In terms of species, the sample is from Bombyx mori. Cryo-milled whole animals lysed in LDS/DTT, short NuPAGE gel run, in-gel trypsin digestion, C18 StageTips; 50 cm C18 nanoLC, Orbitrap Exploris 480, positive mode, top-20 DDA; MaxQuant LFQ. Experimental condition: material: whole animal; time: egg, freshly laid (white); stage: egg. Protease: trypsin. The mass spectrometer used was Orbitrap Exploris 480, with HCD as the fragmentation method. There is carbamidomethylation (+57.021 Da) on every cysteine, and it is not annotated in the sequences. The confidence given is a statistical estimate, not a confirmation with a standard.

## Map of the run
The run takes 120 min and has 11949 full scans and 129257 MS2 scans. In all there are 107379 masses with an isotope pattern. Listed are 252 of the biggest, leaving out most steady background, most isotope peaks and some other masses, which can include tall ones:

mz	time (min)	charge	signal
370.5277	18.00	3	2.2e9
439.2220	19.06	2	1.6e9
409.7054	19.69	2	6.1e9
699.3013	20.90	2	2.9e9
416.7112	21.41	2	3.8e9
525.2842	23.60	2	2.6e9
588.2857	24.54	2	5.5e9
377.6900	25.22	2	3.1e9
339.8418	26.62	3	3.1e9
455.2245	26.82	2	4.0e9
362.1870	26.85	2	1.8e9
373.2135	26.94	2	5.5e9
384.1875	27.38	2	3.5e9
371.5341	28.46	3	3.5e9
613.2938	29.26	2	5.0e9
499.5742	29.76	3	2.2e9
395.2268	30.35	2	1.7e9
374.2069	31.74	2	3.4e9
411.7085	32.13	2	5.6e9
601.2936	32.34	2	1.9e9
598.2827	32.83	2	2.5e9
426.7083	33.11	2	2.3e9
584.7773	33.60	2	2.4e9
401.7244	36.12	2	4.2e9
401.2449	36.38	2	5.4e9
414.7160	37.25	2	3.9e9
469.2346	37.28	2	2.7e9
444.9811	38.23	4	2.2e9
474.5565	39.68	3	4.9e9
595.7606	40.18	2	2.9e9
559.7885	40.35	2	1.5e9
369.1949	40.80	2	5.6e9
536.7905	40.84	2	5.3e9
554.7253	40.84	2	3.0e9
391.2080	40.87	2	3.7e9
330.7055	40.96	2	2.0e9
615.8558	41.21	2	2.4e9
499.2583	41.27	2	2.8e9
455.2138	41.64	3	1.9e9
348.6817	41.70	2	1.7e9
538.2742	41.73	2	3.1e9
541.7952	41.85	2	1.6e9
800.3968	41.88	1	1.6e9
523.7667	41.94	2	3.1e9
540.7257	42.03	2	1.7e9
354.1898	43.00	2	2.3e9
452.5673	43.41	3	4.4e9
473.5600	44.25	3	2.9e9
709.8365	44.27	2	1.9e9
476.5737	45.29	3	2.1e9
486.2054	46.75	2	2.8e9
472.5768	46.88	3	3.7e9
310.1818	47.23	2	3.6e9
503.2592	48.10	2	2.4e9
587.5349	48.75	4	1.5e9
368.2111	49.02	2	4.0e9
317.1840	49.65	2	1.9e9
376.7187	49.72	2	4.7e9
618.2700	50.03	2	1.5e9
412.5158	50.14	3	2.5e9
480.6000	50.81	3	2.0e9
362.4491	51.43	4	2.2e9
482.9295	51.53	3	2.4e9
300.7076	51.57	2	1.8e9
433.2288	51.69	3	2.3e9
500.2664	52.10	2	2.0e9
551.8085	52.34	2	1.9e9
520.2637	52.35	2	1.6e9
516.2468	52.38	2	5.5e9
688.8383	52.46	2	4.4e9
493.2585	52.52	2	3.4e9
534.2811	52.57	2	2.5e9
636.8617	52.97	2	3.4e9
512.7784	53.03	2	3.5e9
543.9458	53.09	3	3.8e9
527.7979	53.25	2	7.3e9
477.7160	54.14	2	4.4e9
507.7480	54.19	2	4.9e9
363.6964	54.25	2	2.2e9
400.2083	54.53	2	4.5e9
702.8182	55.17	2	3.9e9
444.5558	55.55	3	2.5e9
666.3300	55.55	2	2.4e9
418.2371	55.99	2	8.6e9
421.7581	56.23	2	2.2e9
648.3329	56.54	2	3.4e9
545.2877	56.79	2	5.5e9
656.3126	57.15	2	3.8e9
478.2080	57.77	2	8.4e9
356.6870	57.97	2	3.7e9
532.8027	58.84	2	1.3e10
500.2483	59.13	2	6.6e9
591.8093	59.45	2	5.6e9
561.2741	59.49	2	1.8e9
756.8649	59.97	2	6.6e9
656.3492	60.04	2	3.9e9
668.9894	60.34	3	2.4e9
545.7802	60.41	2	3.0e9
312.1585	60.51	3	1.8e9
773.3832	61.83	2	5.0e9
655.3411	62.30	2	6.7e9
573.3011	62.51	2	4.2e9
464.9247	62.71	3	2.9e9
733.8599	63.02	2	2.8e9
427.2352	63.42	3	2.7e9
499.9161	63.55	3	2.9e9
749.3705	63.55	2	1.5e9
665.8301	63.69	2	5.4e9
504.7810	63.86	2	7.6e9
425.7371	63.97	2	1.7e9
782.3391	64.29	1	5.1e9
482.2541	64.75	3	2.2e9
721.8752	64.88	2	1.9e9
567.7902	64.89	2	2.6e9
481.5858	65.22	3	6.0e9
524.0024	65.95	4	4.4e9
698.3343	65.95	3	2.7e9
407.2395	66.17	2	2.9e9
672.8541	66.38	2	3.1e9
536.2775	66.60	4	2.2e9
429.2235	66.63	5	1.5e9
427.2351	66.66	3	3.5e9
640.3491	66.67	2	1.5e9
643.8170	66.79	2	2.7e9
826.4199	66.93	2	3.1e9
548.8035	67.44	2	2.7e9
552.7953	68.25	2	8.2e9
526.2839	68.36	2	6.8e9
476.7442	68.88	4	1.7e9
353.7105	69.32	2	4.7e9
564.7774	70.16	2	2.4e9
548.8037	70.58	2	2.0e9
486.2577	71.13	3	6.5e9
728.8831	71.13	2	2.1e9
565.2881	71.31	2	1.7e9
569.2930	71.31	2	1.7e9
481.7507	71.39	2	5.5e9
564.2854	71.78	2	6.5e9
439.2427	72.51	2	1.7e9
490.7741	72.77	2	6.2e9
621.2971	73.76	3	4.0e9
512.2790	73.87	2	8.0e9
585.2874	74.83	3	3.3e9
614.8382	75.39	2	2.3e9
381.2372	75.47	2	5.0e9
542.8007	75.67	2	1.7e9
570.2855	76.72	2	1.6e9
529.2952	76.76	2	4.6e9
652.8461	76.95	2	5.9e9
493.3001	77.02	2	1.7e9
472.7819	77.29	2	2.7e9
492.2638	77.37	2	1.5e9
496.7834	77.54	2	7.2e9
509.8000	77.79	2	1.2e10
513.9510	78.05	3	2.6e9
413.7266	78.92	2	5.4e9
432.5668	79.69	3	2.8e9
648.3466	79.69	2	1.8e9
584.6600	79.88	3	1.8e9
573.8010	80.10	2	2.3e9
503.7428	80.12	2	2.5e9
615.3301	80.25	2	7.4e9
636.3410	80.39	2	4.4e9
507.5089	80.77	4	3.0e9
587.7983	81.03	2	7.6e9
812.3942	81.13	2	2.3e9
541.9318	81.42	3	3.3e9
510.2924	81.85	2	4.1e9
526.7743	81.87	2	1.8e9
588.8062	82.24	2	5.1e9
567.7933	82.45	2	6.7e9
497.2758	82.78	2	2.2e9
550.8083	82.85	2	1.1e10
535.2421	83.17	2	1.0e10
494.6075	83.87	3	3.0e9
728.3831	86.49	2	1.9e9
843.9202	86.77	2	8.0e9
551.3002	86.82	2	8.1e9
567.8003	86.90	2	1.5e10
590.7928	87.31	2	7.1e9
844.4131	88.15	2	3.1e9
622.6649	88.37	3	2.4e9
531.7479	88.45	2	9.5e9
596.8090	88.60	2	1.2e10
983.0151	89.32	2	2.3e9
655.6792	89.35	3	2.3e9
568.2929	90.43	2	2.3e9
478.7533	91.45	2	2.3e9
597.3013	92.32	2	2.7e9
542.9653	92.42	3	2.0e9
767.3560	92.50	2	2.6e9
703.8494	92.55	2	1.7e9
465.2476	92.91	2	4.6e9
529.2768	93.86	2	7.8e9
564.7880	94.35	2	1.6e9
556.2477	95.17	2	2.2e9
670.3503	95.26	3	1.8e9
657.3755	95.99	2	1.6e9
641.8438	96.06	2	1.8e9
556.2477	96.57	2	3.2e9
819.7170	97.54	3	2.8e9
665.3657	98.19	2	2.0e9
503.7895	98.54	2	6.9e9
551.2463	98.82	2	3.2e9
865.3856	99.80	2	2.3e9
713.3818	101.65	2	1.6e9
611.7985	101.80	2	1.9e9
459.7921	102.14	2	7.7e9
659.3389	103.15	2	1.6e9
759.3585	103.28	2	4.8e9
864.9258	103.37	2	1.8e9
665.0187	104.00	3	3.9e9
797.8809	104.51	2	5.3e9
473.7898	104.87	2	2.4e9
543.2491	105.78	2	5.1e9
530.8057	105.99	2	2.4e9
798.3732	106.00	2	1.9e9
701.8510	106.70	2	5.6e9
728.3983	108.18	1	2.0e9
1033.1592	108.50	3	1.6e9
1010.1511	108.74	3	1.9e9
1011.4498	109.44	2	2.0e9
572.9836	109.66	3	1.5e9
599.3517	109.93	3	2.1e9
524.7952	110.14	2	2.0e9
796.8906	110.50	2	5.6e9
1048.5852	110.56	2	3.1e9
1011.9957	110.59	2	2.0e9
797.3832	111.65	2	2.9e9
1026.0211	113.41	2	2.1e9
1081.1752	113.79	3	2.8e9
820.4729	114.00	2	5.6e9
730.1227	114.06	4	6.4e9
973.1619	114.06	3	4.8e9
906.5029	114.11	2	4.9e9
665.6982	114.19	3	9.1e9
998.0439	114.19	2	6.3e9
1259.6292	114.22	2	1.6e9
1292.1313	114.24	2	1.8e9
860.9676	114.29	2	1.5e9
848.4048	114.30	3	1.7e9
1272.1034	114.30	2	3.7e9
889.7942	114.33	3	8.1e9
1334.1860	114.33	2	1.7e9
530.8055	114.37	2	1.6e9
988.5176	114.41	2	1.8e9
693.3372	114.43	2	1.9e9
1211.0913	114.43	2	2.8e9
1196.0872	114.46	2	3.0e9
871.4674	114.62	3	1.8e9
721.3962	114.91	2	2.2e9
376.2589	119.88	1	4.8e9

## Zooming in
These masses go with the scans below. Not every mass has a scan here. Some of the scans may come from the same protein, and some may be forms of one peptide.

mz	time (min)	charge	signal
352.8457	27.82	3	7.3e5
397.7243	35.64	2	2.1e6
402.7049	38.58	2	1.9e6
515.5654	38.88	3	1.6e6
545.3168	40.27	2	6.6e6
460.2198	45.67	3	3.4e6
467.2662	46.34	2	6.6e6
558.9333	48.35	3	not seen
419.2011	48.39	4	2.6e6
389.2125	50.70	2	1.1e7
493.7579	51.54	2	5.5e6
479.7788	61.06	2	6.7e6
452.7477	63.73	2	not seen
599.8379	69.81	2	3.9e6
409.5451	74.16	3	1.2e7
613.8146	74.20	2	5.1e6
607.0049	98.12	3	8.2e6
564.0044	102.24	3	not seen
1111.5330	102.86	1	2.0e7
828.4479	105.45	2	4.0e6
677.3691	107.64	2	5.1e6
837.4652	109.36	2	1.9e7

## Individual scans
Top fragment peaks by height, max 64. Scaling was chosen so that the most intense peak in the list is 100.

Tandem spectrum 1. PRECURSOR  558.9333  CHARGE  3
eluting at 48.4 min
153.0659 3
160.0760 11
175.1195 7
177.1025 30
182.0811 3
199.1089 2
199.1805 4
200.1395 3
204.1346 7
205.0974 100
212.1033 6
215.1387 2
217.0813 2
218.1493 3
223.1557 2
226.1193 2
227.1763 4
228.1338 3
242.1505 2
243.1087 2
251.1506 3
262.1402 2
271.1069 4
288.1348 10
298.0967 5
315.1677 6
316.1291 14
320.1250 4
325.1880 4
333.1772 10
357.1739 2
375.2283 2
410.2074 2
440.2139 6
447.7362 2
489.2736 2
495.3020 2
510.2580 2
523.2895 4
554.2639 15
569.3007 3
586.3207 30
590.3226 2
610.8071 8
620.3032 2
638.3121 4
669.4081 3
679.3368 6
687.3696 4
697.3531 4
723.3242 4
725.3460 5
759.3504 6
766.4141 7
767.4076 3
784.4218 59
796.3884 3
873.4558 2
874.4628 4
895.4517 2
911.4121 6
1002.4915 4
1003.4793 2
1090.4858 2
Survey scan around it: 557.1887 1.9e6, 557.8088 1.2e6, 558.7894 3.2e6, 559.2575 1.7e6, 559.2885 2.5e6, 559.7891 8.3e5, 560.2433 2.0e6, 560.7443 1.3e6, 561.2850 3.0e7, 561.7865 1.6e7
Peak identities: [(175.1195, "y1"), (723.3242, "y6"), (440.2139, "y7++"), (554.2639, "y9++"), (610.8071, "y10++"), (679.3368, "y11++"), (759.3504, "y12++"), (1090.4858, "y9-NH3")]
Proposed peptide: GVCHLPMRPAYCGR selected as M+1 (fairly high, 90%)

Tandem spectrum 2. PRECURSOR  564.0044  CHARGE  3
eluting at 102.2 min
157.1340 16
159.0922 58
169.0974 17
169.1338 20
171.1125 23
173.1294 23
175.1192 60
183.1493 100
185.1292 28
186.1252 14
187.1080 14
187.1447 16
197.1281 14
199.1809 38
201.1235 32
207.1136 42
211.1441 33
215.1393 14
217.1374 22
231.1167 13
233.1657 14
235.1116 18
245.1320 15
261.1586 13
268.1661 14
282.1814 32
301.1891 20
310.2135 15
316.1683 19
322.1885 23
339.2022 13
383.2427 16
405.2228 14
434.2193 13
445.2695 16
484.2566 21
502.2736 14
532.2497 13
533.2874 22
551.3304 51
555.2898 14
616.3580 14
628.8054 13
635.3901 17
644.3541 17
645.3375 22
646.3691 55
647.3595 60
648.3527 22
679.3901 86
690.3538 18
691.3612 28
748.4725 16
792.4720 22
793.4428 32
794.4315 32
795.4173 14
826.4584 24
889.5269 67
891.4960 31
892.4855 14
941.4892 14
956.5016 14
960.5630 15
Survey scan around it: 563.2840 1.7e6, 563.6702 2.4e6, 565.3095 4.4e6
Peak identities: [(383.2427, "y3"), (551.3304, "y5"), (679.3901, "y7"), (792.4720, "y8"), (889.5269, "y9"), (445.2695, "y9++"), (960.5630, "y10"), (201.1235, "b2"), (282.1814, "b3-H2O"), (173.1294, "a2"), (268.1661, "int(PIG)"), (316.1683, "int(MIA)"), (339.2022, "int(APIG)"), (405.2228, "int(PAHV)")]
Proposed peptide: ISVMIALAPIGAPAHVK selected as M+2 (fairly high, 90%)

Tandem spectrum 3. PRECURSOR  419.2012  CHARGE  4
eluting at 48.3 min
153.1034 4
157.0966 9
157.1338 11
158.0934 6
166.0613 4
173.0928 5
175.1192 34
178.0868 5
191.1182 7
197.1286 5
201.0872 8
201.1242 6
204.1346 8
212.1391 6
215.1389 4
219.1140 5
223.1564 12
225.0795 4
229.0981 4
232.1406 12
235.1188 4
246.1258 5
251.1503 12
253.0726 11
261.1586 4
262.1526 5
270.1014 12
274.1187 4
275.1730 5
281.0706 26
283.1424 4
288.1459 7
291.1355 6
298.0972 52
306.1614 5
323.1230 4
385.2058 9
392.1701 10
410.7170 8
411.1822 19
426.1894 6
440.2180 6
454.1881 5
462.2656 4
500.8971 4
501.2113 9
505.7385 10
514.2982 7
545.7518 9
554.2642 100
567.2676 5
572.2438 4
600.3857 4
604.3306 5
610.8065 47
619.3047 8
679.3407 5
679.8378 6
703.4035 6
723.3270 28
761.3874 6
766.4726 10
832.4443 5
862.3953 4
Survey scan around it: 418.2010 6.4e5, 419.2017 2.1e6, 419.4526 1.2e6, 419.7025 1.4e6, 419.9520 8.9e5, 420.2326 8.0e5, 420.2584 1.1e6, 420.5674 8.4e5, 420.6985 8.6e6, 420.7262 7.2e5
Peak identities: [(175.1192, "y1"), (232.1406, "y2"), (392.1701, "y3"), (723.3270, "y6"), (440.2180, "y7++"), (505.7385, "y8++"), (554.2642, "y9++"), (610.8065, "y10++"), (679.3407, "y11++"), (157.0966, "b2"), (454.1881, "b4"), (567.2676, "b5"), (158.0934, "y1-NH3"), (862.3953, "y7-NH3"), (545.7518, "y9-NH3++"), (426.1894, "a4"), (223.1564, "int(HL-CO)"), (251.1503, "int(HL)"), (270.1014, "int(CH-CO)"), (298.0972, "int(CH)"), (385.2058, "int(PMR)"), (411.1822, "int(CHL)"), (679.8378, "y11++ M+1")]
Proposed peptide: GVCHLPMRPAYCGR (high, 99%)

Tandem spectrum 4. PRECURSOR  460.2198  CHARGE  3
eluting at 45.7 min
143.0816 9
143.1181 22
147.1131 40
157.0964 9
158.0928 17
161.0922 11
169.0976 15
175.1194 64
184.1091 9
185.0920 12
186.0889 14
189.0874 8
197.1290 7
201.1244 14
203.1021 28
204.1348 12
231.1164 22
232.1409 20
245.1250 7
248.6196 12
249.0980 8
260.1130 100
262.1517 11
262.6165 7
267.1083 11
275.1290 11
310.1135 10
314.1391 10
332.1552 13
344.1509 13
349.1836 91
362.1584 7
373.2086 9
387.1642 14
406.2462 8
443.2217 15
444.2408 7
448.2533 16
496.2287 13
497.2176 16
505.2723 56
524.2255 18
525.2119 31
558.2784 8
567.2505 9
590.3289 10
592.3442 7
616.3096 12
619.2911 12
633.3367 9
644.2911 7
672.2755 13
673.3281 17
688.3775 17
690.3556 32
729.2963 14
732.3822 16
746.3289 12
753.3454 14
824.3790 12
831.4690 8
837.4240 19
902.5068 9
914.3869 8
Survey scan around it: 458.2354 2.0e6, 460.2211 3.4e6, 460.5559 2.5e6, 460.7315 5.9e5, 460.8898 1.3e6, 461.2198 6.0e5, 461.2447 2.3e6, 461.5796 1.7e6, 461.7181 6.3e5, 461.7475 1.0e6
Peak identities: [(175.1194, "y1"), (262.1517, "y2"), (349.1836, "y3"), (448.2533, "y4"), (505.2723, "y5"), (633.3367, "y6"), (690.3556, "y7"), (837.4240, "y8"), (746.3289, "b6"), (158.0928, "y1-NH3"), (245.1250, "y2-NH3"), (332.1552, "y3-NH3"), (616.3096, "y6-NH3"), (673.3281, "y7-NH3"), (387.1642, "b3-H2O"), (524.2255, "b4-H2O"), (525.2119, "b4-NH3"), (262.6165, "b4-H2O++"), (672.2755, "b5-NH3"), (729.2963, "b6-NH3"), (914.3869, "b8-NH3"), (157.0964, "int(GV)"), (186.0889, "int(GQ)"), (249.0980, "int(EH-H2O)"), (267.1083, "int(EH)")]
Proposed peptide: QFEHFGQGVSSR (high, 99%)

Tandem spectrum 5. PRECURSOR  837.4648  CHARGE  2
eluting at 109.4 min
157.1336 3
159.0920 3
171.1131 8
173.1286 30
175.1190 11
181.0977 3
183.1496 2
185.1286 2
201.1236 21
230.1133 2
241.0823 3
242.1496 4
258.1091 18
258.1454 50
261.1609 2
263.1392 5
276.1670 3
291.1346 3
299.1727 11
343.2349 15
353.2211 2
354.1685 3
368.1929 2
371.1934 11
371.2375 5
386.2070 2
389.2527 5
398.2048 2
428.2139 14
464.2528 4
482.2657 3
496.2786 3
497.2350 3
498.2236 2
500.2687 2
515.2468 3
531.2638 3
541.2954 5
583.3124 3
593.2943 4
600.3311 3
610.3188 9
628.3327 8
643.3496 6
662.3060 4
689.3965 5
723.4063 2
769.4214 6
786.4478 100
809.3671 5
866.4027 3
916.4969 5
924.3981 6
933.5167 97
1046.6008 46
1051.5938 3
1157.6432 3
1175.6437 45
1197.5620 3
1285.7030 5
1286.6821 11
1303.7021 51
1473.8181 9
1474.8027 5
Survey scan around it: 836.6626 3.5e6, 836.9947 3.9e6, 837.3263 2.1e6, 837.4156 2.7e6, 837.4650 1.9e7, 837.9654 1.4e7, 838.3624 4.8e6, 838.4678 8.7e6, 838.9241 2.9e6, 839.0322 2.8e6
Peak identities: [(175.1190, "y1"), (276.1670, "y2"), (389.2527, "y3"), (689.3965, "y6"), (786.4478, "y7"), (933.5167, "y8"), (1046.6008, "y9"), (1175.6437, "y10"), (1303.7021, "y11"), (1473.8181, "y13"), (201.1236, "b2"), (258.1454, "b3"), (628.3327, "b6"), (371.2375, "y3-H2O"), (769.4214, "y7-NH3"), (916.4969, "y8-NH3"), (1157.6432, "y10-H2O"), (1286.6821, "y11-NH3"), (643.3496, "y11-H2O++"), (353.2211, "b4-H2O"), (482.2657, "b5-NH3"), (610.3188, "b6-H2O"), (723.4063, "b7-H2O"), (173.1286, "a2"), (171.1131, "int(IG)"), (230.1133, "int(QE-CO)"), (242.1496, "int(IQ)"), (258.1091, "int(QE)"), (261.1609, "int(IF)"), (299.1727, "int(GIQ)"), (371.1934, "int(IQE)"), (398.2048, "int(PSNV)"), (428.2139, "int(GIQE)")]
Proposed peptide: SIGIQEIFPSNVLTR (high, 99%)

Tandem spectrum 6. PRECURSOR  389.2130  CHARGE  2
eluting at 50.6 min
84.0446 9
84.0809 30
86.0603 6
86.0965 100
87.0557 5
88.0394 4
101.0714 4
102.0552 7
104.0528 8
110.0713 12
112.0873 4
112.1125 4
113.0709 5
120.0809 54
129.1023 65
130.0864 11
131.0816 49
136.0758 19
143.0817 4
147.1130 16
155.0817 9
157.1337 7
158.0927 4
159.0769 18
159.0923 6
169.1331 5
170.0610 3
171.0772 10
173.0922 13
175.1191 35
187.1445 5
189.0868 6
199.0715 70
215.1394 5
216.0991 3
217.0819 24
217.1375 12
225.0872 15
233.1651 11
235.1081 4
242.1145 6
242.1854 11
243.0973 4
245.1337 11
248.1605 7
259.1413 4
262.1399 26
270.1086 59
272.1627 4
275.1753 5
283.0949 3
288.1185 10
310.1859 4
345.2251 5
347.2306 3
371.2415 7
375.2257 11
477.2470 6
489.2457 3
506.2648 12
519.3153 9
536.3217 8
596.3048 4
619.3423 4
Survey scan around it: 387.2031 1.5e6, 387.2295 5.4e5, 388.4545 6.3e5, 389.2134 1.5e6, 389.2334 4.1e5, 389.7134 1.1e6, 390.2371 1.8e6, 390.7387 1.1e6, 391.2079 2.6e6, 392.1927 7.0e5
Peak identities: [(262.1399, "y2"), (375.2257, "y3"), (506.2648, "y4"), (619.3423, "y5"), (159.0769, "b2"), (272.1627, "b3"), (489.2457, "y4-NH3"), (131.0816, "a2"), (84.0809, "imm(K-NH3)"), (86.0965, "imm(L/I)"), (88.0394, "imm(D)"), (104.0528, "imm(M)")]
Proposed peptide: SAIMLKD (fairly high, 90%)

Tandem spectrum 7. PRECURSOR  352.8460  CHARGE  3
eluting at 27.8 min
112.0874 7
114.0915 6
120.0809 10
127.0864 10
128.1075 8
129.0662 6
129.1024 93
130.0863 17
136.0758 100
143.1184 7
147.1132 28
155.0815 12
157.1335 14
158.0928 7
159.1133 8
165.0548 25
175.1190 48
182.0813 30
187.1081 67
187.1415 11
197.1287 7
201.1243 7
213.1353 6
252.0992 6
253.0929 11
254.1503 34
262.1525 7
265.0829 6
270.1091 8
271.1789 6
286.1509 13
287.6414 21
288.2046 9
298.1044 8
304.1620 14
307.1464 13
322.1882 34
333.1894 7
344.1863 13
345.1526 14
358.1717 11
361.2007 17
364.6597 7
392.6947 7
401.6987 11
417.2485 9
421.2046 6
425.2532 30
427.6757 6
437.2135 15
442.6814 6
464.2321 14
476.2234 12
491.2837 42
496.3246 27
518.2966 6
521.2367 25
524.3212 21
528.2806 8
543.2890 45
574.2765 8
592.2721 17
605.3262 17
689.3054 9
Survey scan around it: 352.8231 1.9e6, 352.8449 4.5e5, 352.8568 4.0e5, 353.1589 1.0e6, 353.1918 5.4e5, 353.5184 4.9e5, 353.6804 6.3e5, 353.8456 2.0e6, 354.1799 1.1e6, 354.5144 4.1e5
Peak identities: [(147.1132, "y1"), (307.1464, "y5++"), (364.6597, "y6++"), (421.2046, "y7++"), (304.1620, "b5++"), (129.1024, "y1-H2O"), (130.0863, "y1-NH3"), (136.0758, "imm(Y)")]
Proposed peptide: KSLDYDSTK (medium, 65%)

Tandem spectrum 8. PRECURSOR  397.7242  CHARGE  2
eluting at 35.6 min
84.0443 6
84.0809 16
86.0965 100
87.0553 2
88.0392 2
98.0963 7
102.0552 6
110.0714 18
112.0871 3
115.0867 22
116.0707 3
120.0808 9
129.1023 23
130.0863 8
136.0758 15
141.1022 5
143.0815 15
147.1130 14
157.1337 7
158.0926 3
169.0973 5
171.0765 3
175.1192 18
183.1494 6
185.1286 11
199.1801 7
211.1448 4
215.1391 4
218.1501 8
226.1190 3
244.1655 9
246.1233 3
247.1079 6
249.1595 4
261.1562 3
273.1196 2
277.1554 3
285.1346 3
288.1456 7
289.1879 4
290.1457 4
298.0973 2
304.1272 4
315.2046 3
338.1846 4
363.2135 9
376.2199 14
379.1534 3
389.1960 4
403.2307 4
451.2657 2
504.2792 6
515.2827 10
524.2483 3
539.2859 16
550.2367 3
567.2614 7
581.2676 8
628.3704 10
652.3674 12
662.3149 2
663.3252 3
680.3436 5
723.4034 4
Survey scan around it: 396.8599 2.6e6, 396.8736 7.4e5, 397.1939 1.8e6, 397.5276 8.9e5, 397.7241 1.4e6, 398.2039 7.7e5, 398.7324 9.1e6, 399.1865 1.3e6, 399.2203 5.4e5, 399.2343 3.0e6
Peak identities: [(147.1130, "y1"), (218.1501, "y2"), (289.1879, "y3"), (376.2199, "y4"), (539.2859, "y5"), (652.3674, "y6"), (723.4034, "y7"), (143.0815, "b2"), (129.1023, "y1-H2O"), (130.0863, "y1-NH3"), (115.0867, "a2"), (157.1337, "int(AL-CO)"), (185.1286, "int(AL)"), (249.1595, "int(LY-CO)"), (277.1554, "int(LY)"), (84.0809, "imm(K-NH3)"), (86.0965, "imm(L/I)"), (136.0758, "imm(Y)")]
Proposed peptide: AALYSAAK (high, 98%)

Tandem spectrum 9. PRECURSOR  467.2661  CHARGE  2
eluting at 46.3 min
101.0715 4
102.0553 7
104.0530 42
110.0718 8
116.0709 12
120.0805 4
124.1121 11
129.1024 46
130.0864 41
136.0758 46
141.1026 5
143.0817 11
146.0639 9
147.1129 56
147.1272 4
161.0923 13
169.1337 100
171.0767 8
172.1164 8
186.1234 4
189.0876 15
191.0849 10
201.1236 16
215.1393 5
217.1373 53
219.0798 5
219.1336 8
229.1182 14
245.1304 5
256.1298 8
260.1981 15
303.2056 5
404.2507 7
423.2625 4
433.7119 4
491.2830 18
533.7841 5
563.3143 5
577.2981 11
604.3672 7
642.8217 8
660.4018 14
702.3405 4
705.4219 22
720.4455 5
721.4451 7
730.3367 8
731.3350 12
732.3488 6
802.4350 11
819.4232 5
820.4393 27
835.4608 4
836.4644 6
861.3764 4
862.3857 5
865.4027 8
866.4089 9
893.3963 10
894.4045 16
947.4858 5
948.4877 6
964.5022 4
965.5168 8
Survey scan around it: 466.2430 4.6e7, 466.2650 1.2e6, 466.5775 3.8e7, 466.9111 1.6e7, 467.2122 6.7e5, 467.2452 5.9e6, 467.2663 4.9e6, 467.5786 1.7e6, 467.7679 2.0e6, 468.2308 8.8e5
Peak identities: [(147.1129, "y1"), (303.2056, "y3"), (404.2507, "y4"), (491.2830, "y5"), (604.3672, "y6"), (705.4219, "y7"), (820.4393, "y8"), (229.1182, "b2"), (129.1024, "y1-H2O"), (130.0864, "y1-NH3"), (802.4350, "y8-H2O"), (201.1236, "a2")]
Proposed peptide: IDTLSTGVK (high, 99%)

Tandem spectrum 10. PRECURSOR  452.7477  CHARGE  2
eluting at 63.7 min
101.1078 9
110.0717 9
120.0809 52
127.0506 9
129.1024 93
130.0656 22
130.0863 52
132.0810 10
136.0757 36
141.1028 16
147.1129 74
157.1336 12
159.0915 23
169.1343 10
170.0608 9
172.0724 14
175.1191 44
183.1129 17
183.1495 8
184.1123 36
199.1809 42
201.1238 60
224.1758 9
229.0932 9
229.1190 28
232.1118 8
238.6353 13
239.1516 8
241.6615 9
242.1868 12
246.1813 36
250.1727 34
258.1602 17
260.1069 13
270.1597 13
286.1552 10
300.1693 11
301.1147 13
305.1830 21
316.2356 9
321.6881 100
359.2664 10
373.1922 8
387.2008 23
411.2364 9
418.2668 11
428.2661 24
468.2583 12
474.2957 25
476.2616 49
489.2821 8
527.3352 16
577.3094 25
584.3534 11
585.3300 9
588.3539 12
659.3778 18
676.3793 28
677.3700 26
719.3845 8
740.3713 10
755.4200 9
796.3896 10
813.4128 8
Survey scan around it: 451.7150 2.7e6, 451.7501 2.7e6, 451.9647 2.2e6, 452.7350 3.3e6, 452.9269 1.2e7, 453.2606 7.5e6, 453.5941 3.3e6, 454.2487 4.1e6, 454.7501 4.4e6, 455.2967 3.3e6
Peak identities: [(175.1191, "y1"), (476.2616, "y4"), (238.6353, "y4++"), (577.3094, "y5"), (676.3793, "y6"), (229.1190, "b2"), (201.1238, "a2"), (120.0809, "imm(F)")]
Proposed peptide: EVVTPFGR (fairly high, 95%)

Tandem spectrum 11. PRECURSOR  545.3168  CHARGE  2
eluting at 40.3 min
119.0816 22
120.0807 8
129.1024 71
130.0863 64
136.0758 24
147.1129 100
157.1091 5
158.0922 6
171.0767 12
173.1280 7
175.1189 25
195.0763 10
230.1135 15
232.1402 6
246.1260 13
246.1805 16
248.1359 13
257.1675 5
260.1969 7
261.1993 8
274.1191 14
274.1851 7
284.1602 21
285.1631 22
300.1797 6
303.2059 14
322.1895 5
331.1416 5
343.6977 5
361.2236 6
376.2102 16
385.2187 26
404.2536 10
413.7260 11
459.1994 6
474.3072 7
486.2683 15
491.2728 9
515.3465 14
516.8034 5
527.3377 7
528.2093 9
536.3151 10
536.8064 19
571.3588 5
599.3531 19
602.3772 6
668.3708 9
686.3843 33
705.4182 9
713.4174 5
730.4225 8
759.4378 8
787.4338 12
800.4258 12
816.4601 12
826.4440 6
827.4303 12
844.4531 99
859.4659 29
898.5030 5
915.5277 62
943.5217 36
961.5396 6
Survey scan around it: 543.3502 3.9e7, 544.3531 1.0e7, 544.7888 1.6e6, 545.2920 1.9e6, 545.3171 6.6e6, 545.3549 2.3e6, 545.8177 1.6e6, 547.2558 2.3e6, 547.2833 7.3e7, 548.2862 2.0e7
Compared with scan 9, the neutral mass is about 156.10 Da heavier. Shared peaks include scan 9's y1, y3, y4 and y7. Moved by the same mass: scan 9's b2 to 385.2187 (b3 here).
Peak identities: [(147.1129, "y1"), (246.1805, "y2"), (303.2059, "y3"), (404.2536, "y4"), (705.4182, "y7"), (385.2187, "b3"), (486.2683, "b4"), (599.3531, "b5"), (300.1797, "b5++"), (686.3843, "b6"), (343.6977, "b6++"), (787.4338, "b7"), (844.4531, "b8"), (943.5217, "b9"), (129.1024, "y1-H2O"), (130.0863, "y1-NH3"), (915.5277, "y9-H2O"), (668.3708, "b6-H2O"), (826.4440, "b8-H2O"), (827.4303, "b8-NH3"), (413.7260, "b8-H2O++"), (571.3588, "a5"), (759.4378, "a7"), (816.4601, "a8"), (536.3151, "prec-H2O++"), (536.8064, "prec-NH3++")]
Proposed peptide: RIDTLSTGVK (high, 99%)

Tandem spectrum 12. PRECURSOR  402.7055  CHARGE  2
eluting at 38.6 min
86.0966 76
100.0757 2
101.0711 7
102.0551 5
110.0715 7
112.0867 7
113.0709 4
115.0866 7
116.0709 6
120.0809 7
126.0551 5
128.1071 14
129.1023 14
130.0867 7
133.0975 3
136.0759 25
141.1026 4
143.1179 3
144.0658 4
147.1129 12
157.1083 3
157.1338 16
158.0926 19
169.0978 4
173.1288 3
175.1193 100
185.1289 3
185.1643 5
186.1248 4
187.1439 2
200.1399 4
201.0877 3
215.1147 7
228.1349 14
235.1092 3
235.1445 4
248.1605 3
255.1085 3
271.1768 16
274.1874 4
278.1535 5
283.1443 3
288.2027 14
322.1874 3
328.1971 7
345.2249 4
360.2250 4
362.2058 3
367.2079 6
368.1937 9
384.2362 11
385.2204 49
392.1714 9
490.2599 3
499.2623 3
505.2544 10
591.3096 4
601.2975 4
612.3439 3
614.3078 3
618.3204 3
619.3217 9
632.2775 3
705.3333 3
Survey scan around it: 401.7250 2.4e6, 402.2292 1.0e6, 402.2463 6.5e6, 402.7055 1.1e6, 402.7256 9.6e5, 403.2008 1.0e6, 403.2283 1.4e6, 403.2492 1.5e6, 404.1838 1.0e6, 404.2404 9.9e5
Peak identities: [(175.1193, "y1"), (274.1874, "y2"), (345.2249, "y3"), (705.3333, "y6"), (157.1083, "y1-H2O"), (158.0926, "y1-NH3"), (328.1971, "y3-NH3"), (186.1248, "a2"), (112.0867, "imm(R-NH3)")]
Proposed peptide: VNMDAVR (low, 45%)

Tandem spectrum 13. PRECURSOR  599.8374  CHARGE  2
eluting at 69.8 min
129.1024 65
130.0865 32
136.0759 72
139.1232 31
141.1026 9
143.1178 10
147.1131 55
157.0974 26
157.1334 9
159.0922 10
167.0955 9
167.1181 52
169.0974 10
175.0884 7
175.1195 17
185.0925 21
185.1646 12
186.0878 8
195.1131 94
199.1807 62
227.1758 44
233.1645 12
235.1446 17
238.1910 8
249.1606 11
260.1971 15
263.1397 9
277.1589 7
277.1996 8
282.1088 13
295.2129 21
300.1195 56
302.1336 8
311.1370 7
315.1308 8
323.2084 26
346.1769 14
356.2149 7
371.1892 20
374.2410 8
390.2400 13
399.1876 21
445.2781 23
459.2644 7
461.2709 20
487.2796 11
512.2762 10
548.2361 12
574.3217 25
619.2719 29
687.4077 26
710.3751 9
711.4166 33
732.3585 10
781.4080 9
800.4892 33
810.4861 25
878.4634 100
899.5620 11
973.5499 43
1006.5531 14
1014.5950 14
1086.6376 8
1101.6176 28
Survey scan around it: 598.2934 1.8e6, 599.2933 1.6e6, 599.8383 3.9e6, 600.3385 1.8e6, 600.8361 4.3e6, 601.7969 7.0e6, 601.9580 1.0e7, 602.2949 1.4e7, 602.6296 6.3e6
Peak identities: [(147.1131, "y1"), (260.1971, "y2"), (445.2781, "y4"), (574.3217, "y5"), (687.4077, "y6"), (800.4892, "y7"), (899.5620, "y8"), (1101.6176, "y10"), (185.0925, "b2"), (300.1195, "b3"), (399.1876, "b4"), (512.2762, "b5"), (129.1024, "y1-H2O"), (130.0865, "y1-NH3"), (282.1088, "b3-H2O"), (157.0974, "a2"), (302.1336, "int(SDV)"), (315.1308, "int(EGQ)")]
Proposed peptide: PSDVLIEGQIK (high, 99%)

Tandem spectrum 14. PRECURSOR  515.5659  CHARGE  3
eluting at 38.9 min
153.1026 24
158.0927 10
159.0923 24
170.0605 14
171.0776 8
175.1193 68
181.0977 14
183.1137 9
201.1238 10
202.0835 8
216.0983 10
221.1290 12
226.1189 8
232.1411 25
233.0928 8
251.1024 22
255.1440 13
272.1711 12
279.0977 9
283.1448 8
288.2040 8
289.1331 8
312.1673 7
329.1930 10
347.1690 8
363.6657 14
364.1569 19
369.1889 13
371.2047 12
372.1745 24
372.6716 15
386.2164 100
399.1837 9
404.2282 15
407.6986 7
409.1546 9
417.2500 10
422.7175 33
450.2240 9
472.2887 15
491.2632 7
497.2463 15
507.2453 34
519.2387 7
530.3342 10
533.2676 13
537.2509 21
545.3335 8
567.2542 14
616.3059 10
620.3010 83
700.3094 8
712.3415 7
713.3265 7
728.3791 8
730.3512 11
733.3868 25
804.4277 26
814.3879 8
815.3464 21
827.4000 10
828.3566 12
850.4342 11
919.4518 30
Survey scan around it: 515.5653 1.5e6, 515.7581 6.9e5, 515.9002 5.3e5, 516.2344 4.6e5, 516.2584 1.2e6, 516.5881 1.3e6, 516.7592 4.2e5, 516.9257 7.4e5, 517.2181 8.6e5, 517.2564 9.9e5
Peak identities: [(175.1193, "y1"), (272.1711, "y2"), (329.1930, "y3"), (386.2164, "y4"), (616.3059, "y6"), (730.3512, "y7"), (289.1331, "b2"), (537.2509, "b4"), (700.3094, "b5"), (815.3464, "b6"), (158.0927, "y1-NH3"), (255.1440, "y2-NH3"), (312.1673, "y3-NH3"), (369.1889, "y4-NH3"), (497.2463, "y5-H2O"), (712.3415, "y7-H2O"), (713.3265, "y7-NH3"), (828.3566, "y8-NH3"), (372.1745, "b3-H2O"), (519.2387, "b4-H2O"), (409.1546, "int(CTF)")]
Proposed peptide: KCTFYDNTEGGPR (high, 99%)
Likely interfering peptide: KNTFHDAISETQR, 3+, precursor 516.25. Ions: y3 404.2282, b4 491.2632, y4 533.2676, y5 620.3010, y6 733.3868, y7 804.4277, b7 814.3879, y8 919.4518

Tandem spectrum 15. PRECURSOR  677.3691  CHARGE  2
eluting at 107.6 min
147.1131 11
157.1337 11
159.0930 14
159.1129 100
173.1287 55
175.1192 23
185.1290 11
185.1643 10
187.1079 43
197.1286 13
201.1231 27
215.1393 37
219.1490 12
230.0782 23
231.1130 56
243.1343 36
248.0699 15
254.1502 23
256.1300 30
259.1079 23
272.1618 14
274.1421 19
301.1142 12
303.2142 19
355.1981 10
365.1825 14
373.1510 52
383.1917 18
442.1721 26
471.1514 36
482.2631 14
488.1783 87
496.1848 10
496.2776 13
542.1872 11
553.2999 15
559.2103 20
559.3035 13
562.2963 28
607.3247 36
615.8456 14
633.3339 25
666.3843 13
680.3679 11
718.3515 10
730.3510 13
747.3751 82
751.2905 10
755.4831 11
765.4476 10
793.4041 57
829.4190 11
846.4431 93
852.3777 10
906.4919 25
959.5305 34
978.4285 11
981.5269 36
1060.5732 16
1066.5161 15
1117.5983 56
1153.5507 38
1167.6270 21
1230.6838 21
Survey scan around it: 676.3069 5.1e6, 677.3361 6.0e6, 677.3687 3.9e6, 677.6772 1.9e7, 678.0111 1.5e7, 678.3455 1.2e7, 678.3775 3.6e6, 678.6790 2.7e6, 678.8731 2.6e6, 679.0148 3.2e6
Peak identities: [(147.1131, "y1"), (482.2631, "y4"), (553.2999, "y5"), (666.3843, "y6"), (765.4476, "y7"), (981.5269, "y9"), (1167.6270, "y11"), (187.1079, "b2"), (274.1421, "b3"), (256.1300, "b3-H2O"), (355.1981, "b4-H2O"), (159.1129, "a2")]
Proposed peptide: SVSVSEVLATFSK (high, 99%)

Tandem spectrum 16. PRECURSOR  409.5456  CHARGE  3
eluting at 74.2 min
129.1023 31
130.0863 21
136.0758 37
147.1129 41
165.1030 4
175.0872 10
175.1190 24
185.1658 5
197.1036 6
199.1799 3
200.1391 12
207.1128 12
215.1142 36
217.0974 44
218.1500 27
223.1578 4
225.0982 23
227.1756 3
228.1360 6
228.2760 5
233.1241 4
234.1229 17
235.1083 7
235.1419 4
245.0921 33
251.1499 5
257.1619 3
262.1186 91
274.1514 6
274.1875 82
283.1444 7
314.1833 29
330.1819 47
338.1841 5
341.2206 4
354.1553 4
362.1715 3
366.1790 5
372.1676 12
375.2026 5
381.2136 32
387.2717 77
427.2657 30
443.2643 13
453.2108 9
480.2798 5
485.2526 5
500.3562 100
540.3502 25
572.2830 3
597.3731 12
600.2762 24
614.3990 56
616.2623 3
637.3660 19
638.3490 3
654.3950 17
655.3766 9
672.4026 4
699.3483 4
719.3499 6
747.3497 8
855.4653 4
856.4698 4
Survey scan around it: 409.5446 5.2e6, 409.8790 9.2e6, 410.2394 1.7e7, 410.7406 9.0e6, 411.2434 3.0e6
Peak identities: [(147.1129, "y1"), (218.1500, "y2"), (381.2136, "y3"), (480.2798, "y4"), (314.1833, "y5++"), (855.4653, "y7"), (235.1083, "b2"), (372.1676, "b3"), (485.2526, "b4"), (600.2762, "b5"), (747.3497, "b6"), (129.1023, "y1-H2O"), (130.0863, "y1-NH3"), (200.1391, "y2-H2O"), (217.0974, "b2-H2O"), (354.1553, "b3-H2O"), (234.1229, "b4-H2O++"), (207.1128, "a2"), (572.2830, "a5"), (719.3499, "a6"), (338.1841, "int(SHL)"), (362.1715, "int(DFV)"), (366.1790, "int(HLD)"), (453.2108, "int(SHLD)"), (136.0758, "imm(Y)"), (856.4698, "y7 M+1")]
Proposed peptide: FSHLDFVYAK (high, 99%)

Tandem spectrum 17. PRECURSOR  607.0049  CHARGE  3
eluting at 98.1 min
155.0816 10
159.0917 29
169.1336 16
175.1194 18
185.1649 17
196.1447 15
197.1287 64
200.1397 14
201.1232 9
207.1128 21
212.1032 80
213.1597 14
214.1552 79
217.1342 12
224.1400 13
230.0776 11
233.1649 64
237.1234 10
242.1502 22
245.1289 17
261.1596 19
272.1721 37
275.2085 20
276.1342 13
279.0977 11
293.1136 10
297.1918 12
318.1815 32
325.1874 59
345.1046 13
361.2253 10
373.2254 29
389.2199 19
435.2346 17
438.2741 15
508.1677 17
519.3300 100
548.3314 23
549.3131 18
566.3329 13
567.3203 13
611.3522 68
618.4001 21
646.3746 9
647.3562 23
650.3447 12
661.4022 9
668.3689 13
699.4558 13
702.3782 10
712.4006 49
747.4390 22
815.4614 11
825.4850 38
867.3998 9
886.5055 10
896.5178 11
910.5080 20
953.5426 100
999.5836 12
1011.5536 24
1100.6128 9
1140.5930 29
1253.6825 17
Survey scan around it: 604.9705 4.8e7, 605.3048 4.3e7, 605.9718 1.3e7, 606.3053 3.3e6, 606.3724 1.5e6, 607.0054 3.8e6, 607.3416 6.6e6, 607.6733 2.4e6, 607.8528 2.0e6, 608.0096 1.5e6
Peak identities: [(275.2085, "y2"), (519.3300, "y4"), (618.4001, "y5"), (747.4390, "y6"), (910.5080, "y7"), (1011.5536, "y8"), (1140.5930, "y9"), (1253.6825, "y10"), (242.1502, "b2"), (566.3329, "b5"), (224.1400, "b2-H2O"), (435.2346, "b4-H2O"), (661.4022, "b6-H2O"), (214.1552, "a2"), (325.1874, "int(LPN)"), (373.2254, "int(PFK)"), (438.2741, "int(LPNI)")]
Proposed peptide: QLPNIIETYEVPFKK (high, 99%)

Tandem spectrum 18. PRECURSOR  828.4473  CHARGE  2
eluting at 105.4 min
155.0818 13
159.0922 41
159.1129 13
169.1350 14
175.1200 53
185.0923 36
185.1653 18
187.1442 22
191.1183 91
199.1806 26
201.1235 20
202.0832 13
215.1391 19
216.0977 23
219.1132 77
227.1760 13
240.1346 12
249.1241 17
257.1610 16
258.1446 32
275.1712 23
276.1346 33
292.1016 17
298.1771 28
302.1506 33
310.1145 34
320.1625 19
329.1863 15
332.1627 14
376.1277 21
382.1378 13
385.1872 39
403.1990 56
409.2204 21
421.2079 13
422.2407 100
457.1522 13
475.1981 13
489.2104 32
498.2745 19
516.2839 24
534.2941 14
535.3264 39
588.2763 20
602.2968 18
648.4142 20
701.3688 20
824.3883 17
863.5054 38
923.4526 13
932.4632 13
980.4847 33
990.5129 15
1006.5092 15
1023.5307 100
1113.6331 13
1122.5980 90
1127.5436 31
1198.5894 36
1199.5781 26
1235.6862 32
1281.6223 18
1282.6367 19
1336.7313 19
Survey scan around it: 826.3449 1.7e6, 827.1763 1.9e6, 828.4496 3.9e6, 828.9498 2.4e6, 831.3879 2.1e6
Peak identities: [(275.1712, "y2"), (422.2407, "y3"), (535.3264, "y4"), (648.4142, "y5"), (863.5054, "y7"), (1023.5307, "y8"), (1122.5980, "y9"), (1235.6862, "y10"), (1336.7313, "y11"), (219.1132, "b2"), (320.1625, "b3"), (421.2079, "b4"), (534.2941, "b5"), (257.1610, "y2-H2O"), (258.1446, "y2-NH3"), (1006.5092, "y8-NH3"), (302.1506, "b3-H2O"), (403.1990, "b4-H2O"), (516.2839, "b5-H2O"), (191.1183, "a2"), (187.1442, "int(TL-CO)"), (199.1806, "int(LI-CO)"), (215.1391, "int(TL)"), (216.0977, "int(SQ)"), (227.1760, "int(LI)"), (249.1241, "int(FT)"), (276.1346, "int(FQ)"), (376.1277, "int(CSQ)"), (475.1981, "int(VCSQ)"), (489.2104, "int(CSQL)")]
Proposed peptide: AFTTLVCSQLIFQK (high, 99%)

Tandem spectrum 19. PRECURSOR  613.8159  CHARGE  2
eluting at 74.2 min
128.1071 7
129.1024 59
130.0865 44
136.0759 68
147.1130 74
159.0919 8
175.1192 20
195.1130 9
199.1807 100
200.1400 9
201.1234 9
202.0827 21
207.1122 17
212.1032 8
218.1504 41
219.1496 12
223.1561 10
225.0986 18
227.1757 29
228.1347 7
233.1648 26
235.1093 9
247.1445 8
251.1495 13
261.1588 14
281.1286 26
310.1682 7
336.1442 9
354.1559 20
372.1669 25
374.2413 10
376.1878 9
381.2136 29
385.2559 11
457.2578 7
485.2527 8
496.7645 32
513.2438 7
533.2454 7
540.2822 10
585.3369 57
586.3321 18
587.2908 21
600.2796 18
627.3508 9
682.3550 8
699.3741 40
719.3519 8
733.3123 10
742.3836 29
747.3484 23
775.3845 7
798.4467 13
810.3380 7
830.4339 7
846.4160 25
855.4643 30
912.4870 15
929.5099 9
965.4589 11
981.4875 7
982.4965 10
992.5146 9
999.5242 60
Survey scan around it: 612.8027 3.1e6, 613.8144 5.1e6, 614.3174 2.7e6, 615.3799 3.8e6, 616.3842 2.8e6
The same neutral mass as scan 16, at another charge and at about the same time. Recurring here: scan 16's b3, b4, b5, b6, y1, y2, y3 and y7.
Peak identities: [(147.1130, "y1"), (218.1504, "y2"), (381.2136, "y3"), (627.3508, "y5"), (742.3836, "y6"), (855.4643, "y7"), (992.5146, "y8"), (496.7645, "y8++"), (540.2822, "y9++"), (235.1093, "b2"), (372.1669, "b3"), (485.2527, "b4"), (600.2796, "b5"), (747.3484, "b6"), (846.4160, "b7"), (129.1024, "y1-H2O"), (130.0865, "y1-NH3"), (200.1400, "y2-H2O"), (201.1234, "y2-NH3"), (354.1559, "b3-H2O"), (207.1122, "a2"), (457.2578, "a4"), (719.3519, "a6"), (219.1496, "int(FV-CO)"), (223.1561, "int(HL-CO)"), (225.0986, "int(SH)"), (247.1445, "int(FV)"), (251.1495, "int(HL)"), (376.1878, "int(LDF)"), (513.2438, "int(HLDF)"), (136.0759, "imm(Y)")]
Proposed peptide: FSHLDFVYAK (high, 99%)

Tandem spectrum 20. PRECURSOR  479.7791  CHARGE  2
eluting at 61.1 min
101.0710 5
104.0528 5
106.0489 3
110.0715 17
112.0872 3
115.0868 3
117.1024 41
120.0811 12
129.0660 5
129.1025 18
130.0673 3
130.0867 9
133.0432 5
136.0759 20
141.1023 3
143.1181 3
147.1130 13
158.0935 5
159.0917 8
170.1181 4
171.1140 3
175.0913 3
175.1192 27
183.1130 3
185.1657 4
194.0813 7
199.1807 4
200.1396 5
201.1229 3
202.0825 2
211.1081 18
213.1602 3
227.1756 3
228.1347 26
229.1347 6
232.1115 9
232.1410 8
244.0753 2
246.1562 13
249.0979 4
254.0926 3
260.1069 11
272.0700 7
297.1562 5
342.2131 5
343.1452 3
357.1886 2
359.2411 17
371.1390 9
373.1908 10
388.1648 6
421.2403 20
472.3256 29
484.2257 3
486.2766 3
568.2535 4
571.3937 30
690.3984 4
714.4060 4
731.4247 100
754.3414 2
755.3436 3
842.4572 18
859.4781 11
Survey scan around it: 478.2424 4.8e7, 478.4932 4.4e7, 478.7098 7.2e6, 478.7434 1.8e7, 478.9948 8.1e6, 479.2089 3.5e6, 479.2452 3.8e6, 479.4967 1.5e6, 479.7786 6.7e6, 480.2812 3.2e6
Peak identities: [(175.1192, "y1"), (246.1562, "y2"), (359.2411, "y3"), (472.3256, "y4"), (571.3937, "y5"), (731.4247, "y6"), (859.4781, "y7"), (228.1347, "b2"), (388.1648, "b3"), (158.0935, "y1-NH3"), (342.2131, "y3-NH3"), (842.4572, "y7-NH3"), (211.1081, "b2-NH3"), (371.1390, "b3-NH3"), (200.1396, "a2"), (185.1657, "int(VL-CO)"), (199.1807, "int(LL-CO)"), (213.1602, "int(VL)"), (227.1756, "int(LL)"), (232.1115, "int(CV-CO)"), (260.1069, "int(CV)"), (373.1908, "int(CVL)"), (486.2766, "int(CVLL)"), (101.0710, "imm(Q)"), (112.0872, "imm(R-NH3)"), (133.0432, "imm(C(cam))")]
Proposed peptide: VQCVLLAR (high, 99%)

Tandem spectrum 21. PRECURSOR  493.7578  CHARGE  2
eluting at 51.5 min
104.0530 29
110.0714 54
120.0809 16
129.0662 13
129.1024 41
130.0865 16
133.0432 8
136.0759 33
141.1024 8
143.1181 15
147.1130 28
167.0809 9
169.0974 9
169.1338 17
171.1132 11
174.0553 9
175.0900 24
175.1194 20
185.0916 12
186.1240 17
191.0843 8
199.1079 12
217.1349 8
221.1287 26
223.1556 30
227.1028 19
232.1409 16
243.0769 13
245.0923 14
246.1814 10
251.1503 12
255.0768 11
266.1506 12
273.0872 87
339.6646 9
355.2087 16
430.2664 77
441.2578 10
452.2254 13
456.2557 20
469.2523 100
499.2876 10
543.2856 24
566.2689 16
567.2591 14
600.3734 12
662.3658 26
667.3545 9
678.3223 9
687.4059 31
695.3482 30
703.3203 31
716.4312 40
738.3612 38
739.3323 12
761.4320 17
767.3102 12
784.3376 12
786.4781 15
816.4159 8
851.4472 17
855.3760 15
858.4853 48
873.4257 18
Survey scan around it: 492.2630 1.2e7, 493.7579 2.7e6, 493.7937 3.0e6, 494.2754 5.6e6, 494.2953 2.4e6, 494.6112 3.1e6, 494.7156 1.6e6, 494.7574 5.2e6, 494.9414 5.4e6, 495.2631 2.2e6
Peak identities: [(175.1194, "y1"), (456.2557, "y4"), (543.2856, "y5"), (703.3203, "y6"), (873.4257, "y8"), (171.1132, "b2"), (143.1181, "a2"), (133.0432, "imm(C(cam))")]
Proposed peptide: LGLCSPSPR (fairly high, 90%)

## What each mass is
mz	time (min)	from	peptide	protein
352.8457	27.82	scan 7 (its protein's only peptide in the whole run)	KSLDYDSTK (uncertain)	BCL-6 corepressor (A0A8R1WQL1), if the peptide is right (rests on one peptide)
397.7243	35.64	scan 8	AALYSAAK	S-methyl-5'-thioadenosine phosphorylase (Q1HQ82)
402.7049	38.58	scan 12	VNMDAVR (only a guess)	Transmembrane protein 115 (A0A8R1WI32), if the peptide is right
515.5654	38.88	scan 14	KCTFYDNTEGGPR	S-methyl-5'-thioadenosine phosphorylase (Q1HQ82)
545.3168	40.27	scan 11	RIDTLSTGVK	Partial AB-hydrolase lipase domain-containing protein (A0A8R2M2D3)
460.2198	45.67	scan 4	QFEHFGQGVSSR	Partial AB-hydrolase lipase domain-containing protein (A0A8R2M2D3)
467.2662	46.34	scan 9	IDTLSTGVK	Partial AB-hydrolase lipase domain-containing protein (A0A8R2M2D3)
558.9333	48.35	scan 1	GVCHLPMRPAYCGR selected as M+1	S-methyl-5'-thioadenosine phosphorylase (Q1HQ82)
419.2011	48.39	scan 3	GVCHLPMRPAYCGR	S-methyl-5'-thioadenosine phosphorylase (Q1HQ82)
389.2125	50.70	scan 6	SAIMLKD	S-methyl-5'-thioadenosine phosphorylase (Q1HQ82)
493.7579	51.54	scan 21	LGLCSPSPR	Transmembrane protein 115 (A0A8R1WI32)
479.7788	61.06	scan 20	VQCVLLAR	S-methyl-5'-thioadenosine phosphorylase (Q1HQ82)
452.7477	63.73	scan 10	EVVTPFGR	S-methyl-5'-thioadenosine phosphorylase (Q1HQ82)
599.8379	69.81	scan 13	PSDVLIEGQIK	S-methyl-5'-thioadenosine phosphorylase (Q1HQ82)
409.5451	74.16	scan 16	FSHLDFVYAK	Partial AB-hydrolase lipase domain-containing protein (A0A8R2M2D3)
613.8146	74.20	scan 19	FSHLDFVYAK	Partial AB-hydrolase lipase domain-containing protein (A0A8R2M2D3)
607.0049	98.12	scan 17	QLPNIIETYEVPFKK	Partial AB-hydrolase lipase domain-containing protein (A0A8R2M2D3)
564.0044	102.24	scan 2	ISVMIALAPIGAPAHVK selected as M+2	Partial AB-hydrolase lipase domain-containing protein (A0A8R2M2D3)
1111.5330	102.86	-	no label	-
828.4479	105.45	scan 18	AFTTLVCSQLIFQK	Partial AB-hydrolase lipase domain-containing protein (A0A8R2M2D3)
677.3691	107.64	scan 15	SVSVSEVLATFSK	S-methyl-5'-thioadenosine phosphorylase (Q1HQ82)
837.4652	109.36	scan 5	SIGIQEIFPSNVLTR	Partial AB-hydrolase lipase domain-containing protein (A0A8R2M2D3)

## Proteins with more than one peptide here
- Scans 1, 3, 6, 8, 10, 13, 14, 15 and 20: 8 peptides of S-methyl-5'-thioadenosine phosphorylase (733102, Q1HQ82). These scans cover residues 30-48, 50-57, 118-144, 147-154, 227-239 and 273-279 of its 279 residues.
- Scans 2, 4, 5, 9, 11, 16, 17, 18 and 19: 8 peptides of Partial AB-hydrolase lipase domain-containing protein (A0A8R2M2D3). These scans cover residues 54-63, 243-259, 283-311, 349-360 and 415-439 of its 457 residues.